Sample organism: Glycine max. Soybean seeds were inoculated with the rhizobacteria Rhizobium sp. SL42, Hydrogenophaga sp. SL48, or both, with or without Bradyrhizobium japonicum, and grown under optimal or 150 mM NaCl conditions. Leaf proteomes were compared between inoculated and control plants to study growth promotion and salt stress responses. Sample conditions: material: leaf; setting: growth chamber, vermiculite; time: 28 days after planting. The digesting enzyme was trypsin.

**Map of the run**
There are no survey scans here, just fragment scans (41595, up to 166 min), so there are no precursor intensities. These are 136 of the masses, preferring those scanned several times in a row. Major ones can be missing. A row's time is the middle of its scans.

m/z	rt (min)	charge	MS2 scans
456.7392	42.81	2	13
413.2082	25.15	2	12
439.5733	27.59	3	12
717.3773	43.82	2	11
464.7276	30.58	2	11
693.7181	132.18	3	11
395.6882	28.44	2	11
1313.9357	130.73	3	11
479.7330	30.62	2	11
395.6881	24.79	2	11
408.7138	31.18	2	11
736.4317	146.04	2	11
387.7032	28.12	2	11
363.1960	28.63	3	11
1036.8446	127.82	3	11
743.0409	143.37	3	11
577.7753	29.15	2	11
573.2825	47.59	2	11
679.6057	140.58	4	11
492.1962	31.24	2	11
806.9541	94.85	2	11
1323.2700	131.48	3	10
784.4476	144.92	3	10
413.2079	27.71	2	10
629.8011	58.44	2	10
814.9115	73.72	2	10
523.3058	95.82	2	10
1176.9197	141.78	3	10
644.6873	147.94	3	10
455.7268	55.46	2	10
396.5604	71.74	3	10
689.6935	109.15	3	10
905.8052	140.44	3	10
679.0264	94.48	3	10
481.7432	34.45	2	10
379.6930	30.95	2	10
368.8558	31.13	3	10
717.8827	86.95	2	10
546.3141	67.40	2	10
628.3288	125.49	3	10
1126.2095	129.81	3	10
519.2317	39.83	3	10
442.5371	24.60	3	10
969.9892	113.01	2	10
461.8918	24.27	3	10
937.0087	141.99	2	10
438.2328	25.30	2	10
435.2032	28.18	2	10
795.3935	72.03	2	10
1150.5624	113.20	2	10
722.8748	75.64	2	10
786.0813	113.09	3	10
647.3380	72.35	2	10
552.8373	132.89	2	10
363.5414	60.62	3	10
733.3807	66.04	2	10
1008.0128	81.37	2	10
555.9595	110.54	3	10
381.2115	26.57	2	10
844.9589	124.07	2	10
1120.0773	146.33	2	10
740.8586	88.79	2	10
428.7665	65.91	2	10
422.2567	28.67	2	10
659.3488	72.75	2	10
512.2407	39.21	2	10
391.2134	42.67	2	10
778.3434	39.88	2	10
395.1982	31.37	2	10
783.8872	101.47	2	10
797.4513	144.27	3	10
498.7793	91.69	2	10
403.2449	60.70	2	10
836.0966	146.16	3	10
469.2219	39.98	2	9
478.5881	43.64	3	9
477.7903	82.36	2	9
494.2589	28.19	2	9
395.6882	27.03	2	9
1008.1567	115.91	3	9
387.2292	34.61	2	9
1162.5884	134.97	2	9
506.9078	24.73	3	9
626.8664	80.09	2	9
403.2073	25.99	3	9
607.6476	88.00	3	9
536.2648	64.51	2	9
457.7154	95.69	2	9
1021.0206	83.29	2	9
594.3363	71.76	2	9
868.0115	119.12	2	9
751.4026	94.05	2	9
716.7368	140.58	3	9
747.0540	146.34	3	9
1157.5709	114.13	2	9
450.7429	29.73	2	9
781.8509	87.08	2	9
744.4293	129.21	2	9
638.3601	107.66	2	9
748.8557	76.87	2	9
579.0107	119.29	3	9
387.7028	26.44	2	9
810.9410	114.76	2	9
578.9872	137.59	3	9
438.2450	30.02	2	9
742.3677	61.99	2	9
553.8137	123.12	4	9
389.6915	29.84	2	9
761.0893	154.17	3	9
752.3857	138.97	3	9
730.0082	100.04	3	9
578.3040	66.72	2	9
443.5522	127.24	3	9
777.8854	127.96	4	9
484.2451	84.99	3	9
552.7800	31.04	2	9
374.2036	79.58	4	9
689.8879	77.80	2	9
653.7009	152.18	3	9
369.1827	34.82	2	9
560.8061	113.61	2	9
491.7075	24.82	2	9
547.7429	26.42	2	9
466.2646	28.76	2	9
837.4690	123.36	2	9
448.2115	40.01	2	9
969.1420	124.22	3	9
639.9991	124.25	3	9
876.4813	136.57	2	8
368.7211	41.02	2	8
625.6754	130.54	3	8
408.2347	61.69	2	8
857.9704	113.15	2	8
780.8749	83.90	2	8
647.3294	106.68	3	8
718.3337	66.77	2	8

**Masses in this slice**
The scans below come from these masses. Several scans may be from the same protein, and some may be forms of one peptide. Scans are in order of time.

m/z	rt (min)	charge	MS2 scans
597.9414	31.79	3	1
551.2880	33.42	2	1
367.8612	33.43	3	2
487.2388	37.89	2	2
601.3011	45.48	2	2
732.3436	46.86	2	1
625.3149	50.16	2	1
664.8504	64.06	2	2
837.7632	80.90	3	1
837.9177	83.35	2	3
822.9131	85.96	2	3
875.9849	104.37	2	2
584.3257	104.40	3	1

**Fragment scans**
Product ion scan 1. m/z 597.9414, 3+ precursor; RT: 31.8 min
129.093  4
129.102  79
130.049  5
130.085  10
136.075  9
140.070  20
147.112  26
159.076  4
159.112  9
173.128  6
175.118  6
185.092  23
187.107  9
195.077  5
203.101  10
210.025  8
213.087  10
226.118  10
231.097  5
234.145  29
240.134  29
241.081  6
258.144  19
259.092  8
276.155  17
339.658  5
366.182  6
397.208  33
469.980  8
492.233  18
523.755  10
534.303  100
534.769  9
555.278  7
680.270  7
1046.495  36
Assigned peaks:
129.102	y(1)-H2O
1046.495	y(9)
147.112	y(1)
258.144	y(2)-H2O
492.233	y(4)
276.155	y(2)
213.087	b(2)-H2O
203.101	y(3)++
523.755	y(9)++
130.085	y(1)-NH3
555.278	PAEEK internal
366.182	y(6)-H2O++
231.097	b(2)
Candidate peptides: {"ETEEEKPAEEKSEEK": "good, 90%"}

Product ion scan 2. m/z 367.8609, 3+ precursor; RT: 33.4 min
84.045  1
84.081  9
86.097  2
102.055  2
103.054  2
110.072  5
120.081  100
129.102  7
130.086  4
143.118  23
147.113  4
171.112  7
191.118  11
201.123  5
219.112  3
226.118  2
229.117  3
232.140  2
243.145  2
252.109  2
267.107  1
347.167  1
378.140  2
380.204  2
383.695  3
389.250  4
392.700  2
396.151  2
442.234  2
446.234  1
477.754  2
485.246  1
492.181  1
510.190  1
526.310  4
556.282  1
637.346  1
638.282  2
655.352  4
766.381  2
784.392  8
Assigned peaks:
120.081	F immonium
143.118	AV-CO internal
191.118	a(2)
84.081	K-NH3 immonium
784.392	y(6)
171.112	AV internal
129.102	y(1)-H2O
110.072	H immonium
201.123	VE-CO internal
147.113	y(1)
130.086	y(1)-NH3
655.352	y(5)
389.250	y(3)
526.310	y(4)
219.112	b(2)
229.117	VE internal
383.695	y(6)-H2O++
442.234	y(7)++
102.055	E immonium
252.109	HN internal
766.381	y(6)-H2O
396.151	EEH internal
477.754	y(8)++
243.145	NK internal
392.700	y(6)++
378.140	EEH-H2O internal
380.204	HNK internal
510.190	EEHN internal
267.107	EH internal
637.346	y(5)-H2O
84.045	E-H2O immonium
Candidate peptides: {"FAVEEHNKK": "firm, 99%"}

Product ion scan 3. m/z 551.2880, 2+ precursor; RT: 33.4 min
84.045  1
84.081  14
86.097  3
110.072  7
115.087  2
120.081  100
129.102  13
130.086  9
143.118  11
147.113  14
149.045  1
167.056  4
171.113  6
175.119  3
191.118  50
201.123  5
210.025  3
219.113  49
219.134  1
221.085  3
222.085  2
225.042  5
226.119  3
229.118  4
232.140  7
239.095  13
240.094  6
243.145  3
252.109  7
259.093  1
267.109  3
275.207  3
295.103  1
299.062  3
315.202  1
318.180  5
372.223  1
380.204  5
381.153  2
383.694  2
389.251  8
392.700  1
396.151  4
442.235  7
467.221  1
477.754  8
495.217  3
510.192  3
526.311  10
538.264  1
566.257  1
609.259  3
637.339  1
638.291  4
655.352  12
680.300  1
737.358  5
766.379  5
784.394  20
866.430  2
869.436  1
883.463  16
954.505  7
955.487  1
Same neutral mass as scan 2, at another charge and at about the same time. The peaks in common include scan 2's y(1), y(3), y(4), y(5), y(6), y(6)++, y(7)++ and y(8)++.
Assigned peaks:
120.081	F immonium
191.118	a(2)
219.113	b(2)
784.394	y(6)
883.463	y(7)
84.081	K-NH3 immonium
147.113	y(1)
129.102	y(1)-H2O
655.352	y(5)
143.118	AV-CO internal
526.311	y(4)
130.086	y(1)-NH3
477.754	y(8)++
389.251	y(3)
110.072	H immonium
954.505	y(8)
252.109	HN internal
442.235	y(7)++
171.113	AV internal
766.379	y(6)-H2O
201.123	VE-CO internal
318.180	b(3)
380.204	HNK internal
229.118	VE internal
396.151	EEH internal
267.109	EH internal
510.192	EEHN internal
495.217	VEEH internal
275.207	y(2)
243.145	NK internal
383.694	y(6)-H2O++
866.430	y(7)-NH3
381.153	EHN internal
259.093	EE internal
637.339	y(5)-H2O
84.045	E-H2O immonium
392.700	y(6)++
372.223	y(3)-NH3
Candidate peptides: {"FAVEEHNKK": "firm, 99%"}

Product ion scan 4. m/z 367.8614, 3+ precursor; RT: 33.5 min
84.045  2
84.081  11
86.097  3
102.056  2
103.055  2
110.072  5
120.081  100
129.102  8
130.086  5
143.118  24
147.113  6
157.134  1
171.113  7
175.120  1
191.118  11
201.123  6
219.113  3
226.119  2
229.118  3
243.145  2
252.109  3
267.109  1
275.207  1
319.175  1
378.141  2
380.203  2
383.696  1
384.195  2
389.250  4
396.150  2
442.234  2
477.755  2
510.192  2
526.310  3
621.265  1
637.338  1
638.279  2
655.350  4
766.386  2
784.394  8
The same neutral mass as scan 3, in a different charge state and at about the same time. Shared peaks include that scan's y(1), y(2), y(3), y(4), y(5), y(6), y(7)++ and y(8)++.
Assigned peaks:
120.081	F immonium
143.118	AV-CO internal
191.118	a(2)
84.081	K-NH3 immonium
129.102	y(1)-H2O
784.394	y(6)
171.113	AV internal
147.113	y(1)
201.123	VE-CO internal
110.072	H immonium
130.086	y(1)-NH3
389.250	y(3)
655.350	y(5)
526.310	y(4)
219.113	b(2)
229.118	VE internal
252.109	HN internal
243.145	NK internal
766.386	y(6)-H2O
102.056	E immonium
442.234	y(7)++
380.203	HNK internal
477.755	y(8)++
378.141	EEH-H2O internal
510.192	EEHN internal
84.045	E-H2O immonium
396.150	EEH internal
383.696	y(6)-H2O++
637.338	y(5)-H2O
275.207	y(2)
319.175	y(5)-H2O++
267.109	EH internal
Candidate peptides: {"FAVEEHNKK": "firm, 99%"}

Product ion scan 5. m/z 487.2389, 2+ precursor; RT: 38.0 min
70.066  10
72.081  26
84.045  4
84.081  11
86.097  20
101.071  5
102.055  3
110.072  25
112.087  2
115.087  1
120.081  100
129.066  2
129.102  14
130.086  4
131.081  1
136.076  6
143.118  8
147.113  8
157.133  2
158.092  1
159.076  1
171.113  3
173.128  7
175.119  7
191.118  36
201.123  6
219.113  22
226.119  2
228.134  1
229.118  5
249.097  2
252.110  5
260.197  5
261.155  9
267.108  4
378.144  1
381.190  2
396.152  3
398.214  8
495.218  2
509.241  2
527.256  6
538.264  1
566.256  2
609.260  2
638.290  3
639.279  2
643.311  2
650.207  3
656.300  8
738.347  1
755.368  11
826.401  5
Relative to scan 2, this peptide measures about 128.10 Da lighter. Shared peaks include scan 2's b(2) and y(1). Shifted by that mass: scan 2's y(3) to 261.155 (y(2) here), y(4) to 398.214 (y(3) here), y(5) to 527.256 (y(4) here), y(6) to 656.300 (y(5) here).
Assigned peaks:
120.081	F immonium
191.118	a(2)
72.081	V immonium
110.072	H immonium
219.113	b(2)
129.102	y(1)-H2O
755.368	y(6)
84.081	K-NH3 immonium
261.155	y(2)
143.118	AV-CO internal
656.300	y(5)
147.113	y(1)
398.214	y(3)
527.256	y(4)
201.123	VE-CO internal
826.401	y(7)
229.118	VE internal
252.110	HN internal
130.086	y(1)-NH3
267.108	EH internal
84.045	E-H2O immonium
638.290	y(5)-H2O
171.113	AV internal
396.152	EEH internal
102.055	E immonium
495.218	VEEH internal
639.279	y(5)-NH3
381.190	y(3)-NH3
509.241	y(4)-H2O
249.097	EH-H2O internal
738.347	y(6)-NH3
Candidate peptides: {"FAVEEHNK": "firm, 99%"}

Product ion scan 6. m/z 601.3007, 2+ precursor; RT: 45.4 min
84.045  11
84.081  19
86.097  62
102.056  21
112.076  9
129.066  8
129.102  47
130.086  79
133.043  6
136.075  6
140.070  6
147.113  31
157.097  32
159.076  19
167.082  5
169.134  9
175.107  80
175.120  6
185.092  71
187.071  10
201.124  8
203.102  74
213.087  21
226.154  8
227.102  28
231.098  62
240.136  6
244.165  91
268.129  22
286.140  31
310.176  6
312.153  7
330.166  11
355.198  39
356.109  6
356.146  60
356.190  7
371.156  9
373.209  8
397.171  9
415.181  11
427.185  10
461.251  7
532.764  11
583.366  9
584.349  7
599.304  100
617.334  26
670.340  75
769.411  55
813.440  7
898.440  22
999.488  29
Assigned peaks:
599.304	y(5)
244.165	y(2)
175.107	a(2)
130.086	y(1)-NH3
670.340	y(6)
203.102	b(2)
185.092	b(2)-H2O
231.098	TE internal
356.146	PEE internal
769.411	y(7)
129.102	y(1)-H2O
355.198	y(3)-H2O
286.140	b(3)-H2O
147.113	y(1)
999.488	y(9)
227.102	PE internal
898.440	y(8)
213.087	TE-H2O internal
102.056	E immonium
84.081	K-NH3 immonium
330.166	TEV internal
84.045	E-H2O immonium
415.181	b(4)-H2O
427.185	APEE internal
226.154	y(2)-H2O
373.209	y(3)
312.153	TEV-H2O internal
Candidate peptides: {"TTTEVAPEEPK": "firm, 99%"}

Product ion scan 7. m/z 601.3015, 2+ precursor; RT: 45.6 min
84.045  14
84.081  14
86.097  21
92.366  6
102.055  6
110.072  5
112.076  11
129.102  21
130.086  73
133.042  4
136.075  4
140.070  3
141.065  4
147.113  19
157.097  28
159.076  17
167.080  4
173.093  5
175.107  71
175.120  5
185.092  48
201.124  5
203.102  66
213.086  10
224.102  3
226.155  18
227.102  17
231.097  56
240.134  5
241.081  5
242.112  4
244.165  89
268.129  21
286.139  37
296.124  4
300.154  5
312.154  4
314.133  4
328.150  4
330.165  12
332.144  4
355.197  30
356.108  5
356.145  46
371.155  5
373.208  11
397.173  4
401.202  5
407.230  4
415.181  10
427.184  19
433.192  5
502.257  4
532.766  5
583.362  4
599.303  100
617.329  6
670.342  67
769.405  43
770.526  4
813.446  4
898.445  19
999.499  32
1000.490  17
Same precursor as scan 6 and at about the same time. Recurring here: scan 6's y(1), y(2), y(3), y(5), y(6), y(7), y(8) and y(9).
Assigned peaks:
599.303	y(5)
244.165	y(2)
130.086	y(1)-NH3
175.107	a(2)
670.342	y(6)
203.102	b(2)
231.097	TE internal
185.092	b(2)-H2O
356.145	PEE internal
769.405	y(7)
286.139	b(3)-H2O
999.499	y(9)
355.197	y(3)-H2O
129.102	y(1)-H2O
898.445	y(8)
427.184	APEE internal
147.113	y(1)
226.155	y(2)-H2O
227.102	PE internal
84.081	K-NH3 immonium
84.045	E-H2O immonium
330.165	TEV internal
373.208	y(3)
213.086	TE-H2O internal
415.181	b(4)-H2O
102.055	E immonium
300.154	y(5)++
433.192	b(4)
401.202	TEVA internal
314.133	TTE-H2O internal
312.154	TEV-H2O internal
332.144	TTE internal
Candidate peptides: {"TTTEVAPEEPK": "firm, 99%"}

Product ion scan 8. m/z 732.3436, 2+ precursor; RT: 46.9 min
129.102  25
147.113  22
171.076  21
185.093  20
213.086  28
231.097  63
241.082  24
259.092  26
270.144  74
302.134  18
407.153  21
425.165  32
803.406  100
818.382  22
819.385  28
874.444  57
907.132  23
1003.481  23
Assigned peaks:
803.406	y(7)
270.144	APT internal
231.097	a(2)
874.444	y(8)
259.092	b(2)
129.102	y(1)-H2O
241.082	b(2)-H2O
1003.481	y(9)
147.113	y(1)
302.134	TEA internal
Candidate peptides: {"EETTEAPTETVEK": "good, 90%"}

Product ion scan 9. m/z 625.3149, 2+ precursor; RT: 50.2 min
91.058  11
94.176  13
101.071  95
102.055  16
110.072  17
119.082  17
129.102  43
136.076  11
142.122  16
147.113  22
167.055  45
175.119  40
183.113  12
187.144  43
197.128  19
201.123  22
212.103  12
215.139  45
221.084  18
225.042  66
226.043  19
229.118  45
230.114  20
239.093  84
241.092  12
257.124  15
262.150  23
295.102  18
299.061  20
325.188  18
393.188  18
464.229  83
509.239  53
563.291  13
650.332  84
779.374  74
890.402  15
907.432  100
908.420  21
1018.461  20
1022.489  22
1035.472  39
Assigned peaks:
907.432	y(8)
101.071	Q immonium
650.332	y(6)
464.229	y(4)
779.374	y(7)
509.239	y(9)-H2O++
215.139	b(2)
187.144	a(2)
175.119	y(1)
1035.472	y(9)
262.150	y(2)
1018.461	y(9)-NH3
230.114	TQ internal
197.128	b(2)-H2O
325.188	b(3)-H2O
393.188	y(3)
102.055	E immonium
257.124	QQ internal
890.402	y(8)-NH3
563.291	y(5)
212.103	TQ-H2O internal
Candidate peptides: {"LTQQESVAMSR": "firm, 99%"}

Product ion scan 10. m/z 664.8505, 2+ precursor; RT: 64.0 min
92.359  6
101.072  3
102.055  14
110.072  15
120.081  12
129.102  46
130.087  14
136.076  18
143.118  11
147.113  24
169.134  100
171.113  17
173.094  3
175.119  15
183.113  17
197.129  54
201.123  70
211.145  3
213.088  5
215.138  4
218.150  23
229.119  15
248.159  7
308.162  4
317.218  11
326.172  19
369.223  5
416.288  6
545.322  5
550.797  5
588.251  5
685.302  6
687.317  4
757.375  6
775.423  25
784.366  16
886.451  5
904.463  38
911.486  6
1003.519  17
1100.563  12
Assigned peaks:
169.134	VP-CO internal
201.123	a(2)
197.129	VP internal
129.102	y(1)-H2O
904.463	y(8)
775.423	y(7)
147.113	y(1)
218.150	y(2)
326.172	b(3)
171.113	VA internal
784.366	b(7)
229.119	b(2)
130.087	y(1)-NH3
102.055	a(1)
317.218	y(3)
143.118	VA-CO internal
685.302	PVETEE internal
416.288	y(4)
550.797	y(10)++
886.451	y(8)-H2O
308.162	b(3)-H2O
Candidate peptides: {"EVPVETEEVVAK": "firm, 99%"}

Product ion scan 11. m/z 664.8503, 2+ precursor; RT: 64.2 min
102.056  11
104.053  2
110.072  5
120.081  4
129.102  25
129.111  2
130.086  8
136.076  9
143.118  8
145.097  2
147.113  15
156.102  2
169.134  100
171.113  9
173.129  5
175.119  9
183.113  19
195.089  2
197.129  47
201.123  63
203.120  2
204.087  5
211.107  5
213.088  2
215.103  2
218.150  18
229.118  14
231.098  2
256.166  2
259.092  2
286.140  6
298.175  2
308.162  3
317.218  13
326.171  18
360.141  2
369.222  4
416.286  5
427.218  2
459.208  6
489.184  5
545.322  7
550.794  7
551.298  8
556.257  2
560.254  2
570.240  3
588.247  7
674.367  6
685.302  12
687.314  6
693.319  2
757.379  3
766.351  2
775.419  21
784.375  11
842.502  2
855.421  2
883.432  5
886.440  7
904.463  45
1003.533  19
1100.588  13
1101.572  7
Same precursor as scan 10 and at about the same time. The peaks in common include that scan's b(7), y(1), y(2), y(3), y(4), y(7), y(8) and y(10)++.
Assigned peaks:
169.134	VP-CO internal
201.123	a(2)
197.129	VP internal
904.463	y(8)
129.102	y(1)-H2O
775.419	y(7)
1003.533	y(9)
218.150	y(2)
326.171	b(3)
147.113	y(1)
229.118	b(2)
1100.588	y(10)
317.218	y(3)
685.302	PVETEE internal
784.375	b(7)
102.056	a(1)
171.113	VA internal
143.118	VA-CO internal
551.298	y(10)++ isotope
130.086	y(1)-NH3
550.794	y(10)++
674.367	y(6)
459.208	VETE internal
416.286	y(4)
489.184	ETEE internal
211.107	b(2)-H2O
308.162	b(3)-H2O
231.098	ET internal
360.141	ETE internal
259.092	EE internal
213.088	ET-H2O internal
298.175	a(3)
427.218	PVET internal
556.257	PVETE internal
Candidate peptides: {"EVPVETEEVVAK": "firm, 99%"}

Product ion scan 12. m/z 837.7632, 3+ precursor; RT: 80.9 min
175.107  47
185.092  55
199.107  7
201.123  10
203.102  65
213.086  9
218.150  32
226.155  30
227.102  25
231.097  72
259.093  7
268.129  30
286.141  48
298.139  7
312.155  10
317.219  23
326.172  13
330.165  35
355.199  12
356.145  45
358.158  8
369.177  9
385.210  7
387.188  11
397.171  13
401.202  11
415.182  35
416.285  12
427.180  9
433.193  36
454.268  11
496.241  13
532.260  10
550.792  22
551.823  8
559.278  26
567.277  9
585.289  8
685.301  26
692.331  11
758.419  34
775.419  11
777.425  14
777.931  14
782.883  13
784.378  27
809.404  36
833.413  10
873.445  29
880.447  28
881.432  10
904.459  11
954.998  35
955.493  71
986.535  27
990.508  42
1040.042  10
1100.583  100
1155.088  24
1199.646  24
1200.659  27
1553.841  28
Compared with scan 10, this peptide measures about 1182.58 Da heavier. Recurring here: scan 10's y(2), y(3), y(4), y(7), y(8) and y(10)++.
Assigned peaks:
1100.583	y(10)
231.097	TE internal
955.493	y(17)++ isotope
203.102	b(2)
185.092	b(2)-H2O
286.141	b(3)-H2O
175.107	a(2)
356.145	PEE internal
990.508	y(18)++
433.193	b(4)
330.165	TEV internal
954.998	y(17)++
415.182	b(4)-H2O
218.150	y(2)
226.155	PK internal
1553.841	y(14)
1200.659	y(11) isotope
685.301	PVETEE internal
227.102	PE internal
1199.646	y(11)
1155.088	y(21)++
317.219	y(3)
550.792	y(10)++
777.931	y(14)++ isotope
777.425	y(14)++
326.172	EVP internal
416.285	y(4)
355.199	EPK internal
775.419	y(7)
454.268	PKEV internal
904.459	y(8)
401.202	TEVA internal
1040.042	y(19)++
312.155	TEV-H2O internal
532.260	b(5)
201.123	y(2)-NH3
213.086	TE-H2O internal
427.180	APEE internal
585.289	b(6)-H2O
358.158	EEV internal
259.093	EE internal
298.139	APE internal
199.107	PE-CO internal
Candidate peptides: {"TTTEVAPEEPKEVPVETEEVVAK": "firm, 99%"}

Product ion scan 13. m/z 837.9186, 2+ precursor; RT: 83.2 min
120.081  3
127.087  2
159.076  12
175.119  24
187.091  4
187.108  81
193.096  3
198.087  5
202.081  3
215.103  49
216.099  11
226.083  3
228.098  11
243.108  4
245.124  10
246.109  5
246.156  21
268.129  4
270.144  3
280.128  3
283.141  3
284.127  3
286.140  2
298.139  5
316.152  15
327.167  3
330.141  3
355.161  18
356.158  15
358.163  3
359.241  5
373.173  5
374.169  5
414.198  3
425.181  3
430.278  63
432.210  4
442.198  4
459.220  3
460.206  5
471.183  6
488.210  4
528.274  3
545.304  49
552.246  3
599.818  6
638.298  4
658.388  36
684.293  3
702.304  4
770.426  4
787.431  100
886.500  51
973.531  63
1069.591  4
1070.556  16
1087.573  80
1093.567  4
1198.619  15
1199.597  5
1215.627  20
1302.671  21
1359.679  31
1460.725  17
Assigned peaks:
787.431	y(7)
187.108	a(2)
1087.573	y(10)
430.278	y(4)
973.531	y(9)
886.500	y(8)
545.304	y(5)
215.103	b(2)
658.388	y(6)
1359.679	y(13)
175.119	y(1)
1302.671	y(12)
246.156	y(2)
1215.627	y(11)
355.161	b(4)-H2O
1460.725	y(14)
1070.556	y(10)-NH3
316.152	b(3)
159.076	TG internal
216.099	SQ internal
228.098	TGS-H2O internal
246.109	TGS internal
298.139	b(3)-H2O
374.169	TGSQ internal
373.173	b(4)
359.241	y(3)
198.087	SQ-H2O internal
460.206	b(5)
442.198	b(5)-H2O
243.108	QN internal
702.304	b(7)
432.210	a(5)
684.293	b(7)-H2O
528.274	y(5)-NH3
330.141	SQN internal
358.163	EID internal
202.081	NS internal
Candidate peptides: {"DVTGSQNSVEIDALAR": "firm, 99%"}

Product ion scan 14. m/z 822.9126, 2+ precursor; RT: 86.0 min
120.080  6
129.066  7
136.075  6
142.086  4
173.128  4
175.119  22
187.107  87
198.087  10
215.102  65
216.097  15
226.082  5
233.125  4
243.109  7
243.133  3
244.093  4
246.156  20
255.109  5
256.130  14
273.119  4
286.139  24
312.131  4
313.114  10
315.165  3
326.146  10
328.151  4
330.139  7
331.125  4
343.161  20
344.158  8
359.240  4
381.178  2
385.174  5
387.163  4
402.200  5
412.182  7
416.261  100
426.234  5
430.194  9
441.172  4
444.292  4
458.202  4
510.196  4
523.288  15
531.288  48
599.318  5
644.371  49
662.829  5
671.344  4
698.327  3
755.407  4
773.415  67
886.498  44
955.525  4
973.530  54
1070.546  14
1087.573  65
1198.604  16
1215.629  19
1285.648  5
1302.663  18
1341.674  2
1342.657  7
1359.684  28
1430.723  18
Assigned peaks:
416.261	y(4)
187.107	a(2)
773.415	y(7)
215.102	b(2)
1087.573	y(10)
973.530	y(9)
644.371	y(6)
531.288	y(5)
886.498	y(8)
1359.684	y(13)
286.139	b(3)
175.119	y(1)
246.156	y(2)
343.161	b(4)
1215.629	y(11)
1430.723	y(14)
1302.663	y(12)
1198.604	y(11)-NH3
216.097	SQ internal
1070.546	y(10)-NH3
198.087	SQ-H2O internal
430.194	b(5)
344.158	AGSQ internal
243.109	QN internal
330.139	SQN internal
1342.657	y(13)-NH3
412.182	b(5)-H2O
129.066	AG internal
599.318	y(11)-H2O++
402.200	a(5)
255.109	GSQ-H2O internal
1285.648	y(12)-NH3
755.407	y(7)-H2O
955.525	y(9)-H2O
359.240	y(3)
312.131	SQN-H2O internal
671.344	y(13)-H2O++
273.119	GSQ internal
387.163	GSQN internal
315.165	a(4)
243.133	LE internal
1341.674	y(13)-H2O
Candidate peptides: {"DVAGSQNSLEIDGLAR": "firm, 99%"}

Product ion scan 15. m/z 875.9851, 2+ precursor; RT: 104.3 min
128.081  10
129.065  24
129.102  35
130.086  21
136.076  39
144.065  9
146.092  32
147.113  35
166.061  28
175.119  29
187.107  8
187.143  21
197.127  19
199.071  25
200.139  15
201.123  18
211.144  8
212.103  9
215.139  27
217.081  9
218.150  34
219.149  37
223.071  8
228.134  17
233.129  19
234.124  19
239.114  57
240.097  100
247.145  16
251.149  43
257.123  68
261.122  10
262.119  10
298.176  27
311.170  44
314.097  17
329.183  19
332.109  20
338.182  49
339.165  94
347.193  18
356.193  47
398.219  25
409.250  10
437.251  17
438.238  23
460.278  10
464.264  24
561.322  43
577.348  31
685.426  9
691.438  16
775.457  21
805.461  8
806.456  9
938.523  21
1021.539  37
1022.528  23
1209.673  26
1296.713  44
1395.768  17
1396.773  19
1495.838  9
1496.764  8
Assigned peaks:
240.097	b(2)-NH3
339.165	b(3)-NH3
257.123	b(2)
239.114	b(2)-H2O
338.182	b(3)-H2O
356.193	b(3)
1296.713	y(12)
561.322	y(5)
136.076	Y immonium
147.113	y(1)
129.102	y(1)-H2O
218.150	y(2)
215.139	TL internal
1209.673	y(11)
438.238	b(4)-NH3
130.086	y(1)-NH3
775.457	y(7)
187.143	TL-CO internal
938.523	y(8)
197.127	TL-H2O internal
329.183	y(3)-H2O
1396.773	y(13) isotope
347.193	y(3)
201.123	y(2)-NH3
437.251	b(4)-H2O
228.134	QV internal
1395.768	y(13)
200.139	y(2)-H2O
460.278	y(4)
187.107	VS internal
Candidate peptides: {"QQVVSGTLYTITLEAK": "firm, 99%"}

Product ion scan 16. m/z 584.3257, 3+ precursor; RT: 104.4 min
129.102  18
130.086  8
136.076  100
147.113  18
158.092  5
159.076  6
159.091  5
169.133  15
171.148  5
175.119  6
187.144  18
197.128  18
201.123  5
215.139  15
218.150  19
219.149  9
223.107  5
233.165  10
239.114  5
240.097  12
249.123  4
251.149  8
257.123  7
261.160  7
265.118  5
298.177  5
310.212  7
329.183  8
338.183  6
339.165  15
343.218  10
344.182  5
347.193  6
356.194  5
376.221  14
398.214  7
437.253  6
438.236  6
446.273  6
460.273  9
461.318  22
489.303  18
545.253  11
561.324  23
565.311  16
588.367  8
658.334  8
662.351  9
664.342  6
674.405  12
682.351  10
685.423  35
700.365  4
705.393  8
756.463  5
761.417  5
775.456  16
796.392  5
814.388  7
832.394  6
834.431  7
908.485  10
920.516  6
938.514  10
The same neutral mass as scan 15, at another charge and at about the same time. The peaks in common include that scan's b(3), y(1), y(2), y(3), y(4), y(5), y(7) and y(8).
Assigned peaks:
136.076	Y immonium
561.324	y(5)
218.150	y(2)
129.102	y(1)-H2O
147.113	y(1)
187.144	TL-CO internal
197.128	TL-H2O internal
775.456	y(7)
339.165	b(3)-NH3
215.139	TL internal
240.097	b(2)-NH3
674.405	y(6)
682.351	b(7)-H2O
938.514	y(8)
460.273	y(4)
130.086	y(1)-NH3
329.183	y(3)-H2O
257.123	b(2)
920.516	y(8)-H2O
438.236	b(4)-NH3
159.076	GT internal
437.253	b(4)-H2O
338.183	b(3)-H2O
347.193	y(3)
356.194	b(3)
239.114	b(2)-H2O
344.182	TLE internal
201.123	y(2)-NH3
265.118	YT internal
700.365	b(7)
Candidate peptides: {"QQVVSGTLYTITLEAK": "firm, 99%"}
Further peaks fit a co-eluting peptide: IHFM[Oxidation]LSSYAPVISAAK [z=3] - b(2) 251.149, y(4) 376.221, y(5) 489.303, b(4) 545.253, y(6) 588.367, b(5) 658.334, y(7) 685.423, y(8) 756.463

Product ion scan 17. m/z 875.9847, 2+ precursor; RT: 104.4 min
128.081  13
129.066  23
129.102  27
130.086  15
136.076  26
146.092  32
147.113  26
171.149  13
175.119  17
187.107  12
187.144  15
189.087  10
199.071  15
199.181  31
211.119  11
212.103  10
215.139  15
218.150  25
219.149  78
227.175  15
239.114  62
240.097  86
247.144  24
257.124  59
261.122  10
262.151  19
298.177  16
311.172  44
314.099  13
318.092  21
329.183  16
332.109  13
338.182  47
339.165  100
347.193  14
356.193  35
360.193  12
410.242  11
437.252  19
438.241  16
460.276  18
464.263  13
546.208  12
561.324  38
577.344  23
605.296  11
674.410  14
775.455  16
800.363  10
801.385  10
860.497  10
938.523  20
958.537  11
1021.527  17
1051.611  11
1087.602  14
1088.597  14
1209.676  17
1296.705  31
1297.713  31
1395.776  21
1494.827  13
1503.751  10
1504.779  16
The same neutral mass as scan 16, in a different charge state and at about the same time. Recurring here: that scan's y(1), y(2), y(3), y(4), y(5), y(6), y(7) and y(8).
Assigned peaks:
339.165	b(3)-NH3
240.097	b(2)-NH3
239.114	b(2)-H2O
257.124	b(2)
338.182	b(3)-H2O
561.324	y(5)
356.193	b(3)
1297.713	y(12) isotope
1296.705	y(12)
129.102	y(1)-H2O
147.113	y(1)
136.076	Y immonium
218.150	y(2)
1395.776	y(13)
938.523	y(8)
437.252	b(4)-H2O
460.276	y(4)
1209.676	y(11)
775.455	y(7)
329.183	y(3)-H2O
187.144	TL-CO internal
215.139	TL internal
130.086	y(1)-NH3
674.410	y(6)
347.193	y(3)
187.107	VS internal
1051.611	y(9)
Candidate peptides: {"QQVVSGTLYTITLEAK": "firm, 99%"}

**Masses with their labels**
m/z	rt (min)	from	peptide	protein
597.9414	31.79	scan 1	ETEEEKPAEEKSEEK	Uncharacterized protein (I1MFN6)
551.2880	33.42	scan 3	FAVEEHNKK	Cysteine proteinase inhibitor (A0A0R4J4X3)
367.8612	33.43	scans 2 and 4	FAVEEHNKK	Cysteine proteinase inhibitor (A0A0R4J4X3)
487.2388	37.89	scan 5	FAVEEHNK	Cysteine proteinase inhibitor (A0A0R4J4X3)
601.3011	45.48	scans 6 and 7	TTTEVAPEEPK	Uncharacterized protein (I1MFN6)
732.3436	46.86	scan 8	EETTEAPTETVEK	Uncharacterized protein (I1MFN6)
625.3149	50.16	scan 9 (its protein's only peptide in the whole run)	LTQQESVAMSR	Acyl-coenzyme A thioesterase 13 (I1JHA4) (rests on one peptide)
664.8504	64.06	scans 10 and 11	EVPVETEEVVAK	Uncharacterized protein (I1MFN6)
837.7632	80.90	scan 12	TTTEVAPEEPKEVPVETEEVVAK	Uncharacterized protein (I1MFN6)
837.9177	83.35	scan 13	DVTGSQNSVEIDALAR	a variant or close relative of Cysteine proteinase inhibitor (A0A0R4J4X3)
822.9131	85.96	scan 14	DVAGSQNSLEIDGLAR	Cysteine proteinase inhibitor (A0A0R4J4X3)
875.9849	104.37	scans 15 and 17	QQVVSGTLYTITLEAK	Cysteine proteinase inhibitor (A0A0R4J4X3)
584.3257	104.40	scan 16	QQVVSGTLYTITLEAK	Cysteine proteinase inhibitor (A0A0R4J4X3)

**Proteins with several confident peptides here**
- Scans 1, 6, 7, 8, 10, 11 and 12: 5 peptides of Uncharacterized protein (LOC100814402, I1MFN6). These scans cover residues 66-116 of its 167 residues.
- Scans 2, 3, 4, 5, 13, 14, 15, 16 and 17: 5 peptides of Cysteine proteinase inhibitor (LOC100797842, A0A0R4J4X3) or of its close relatives.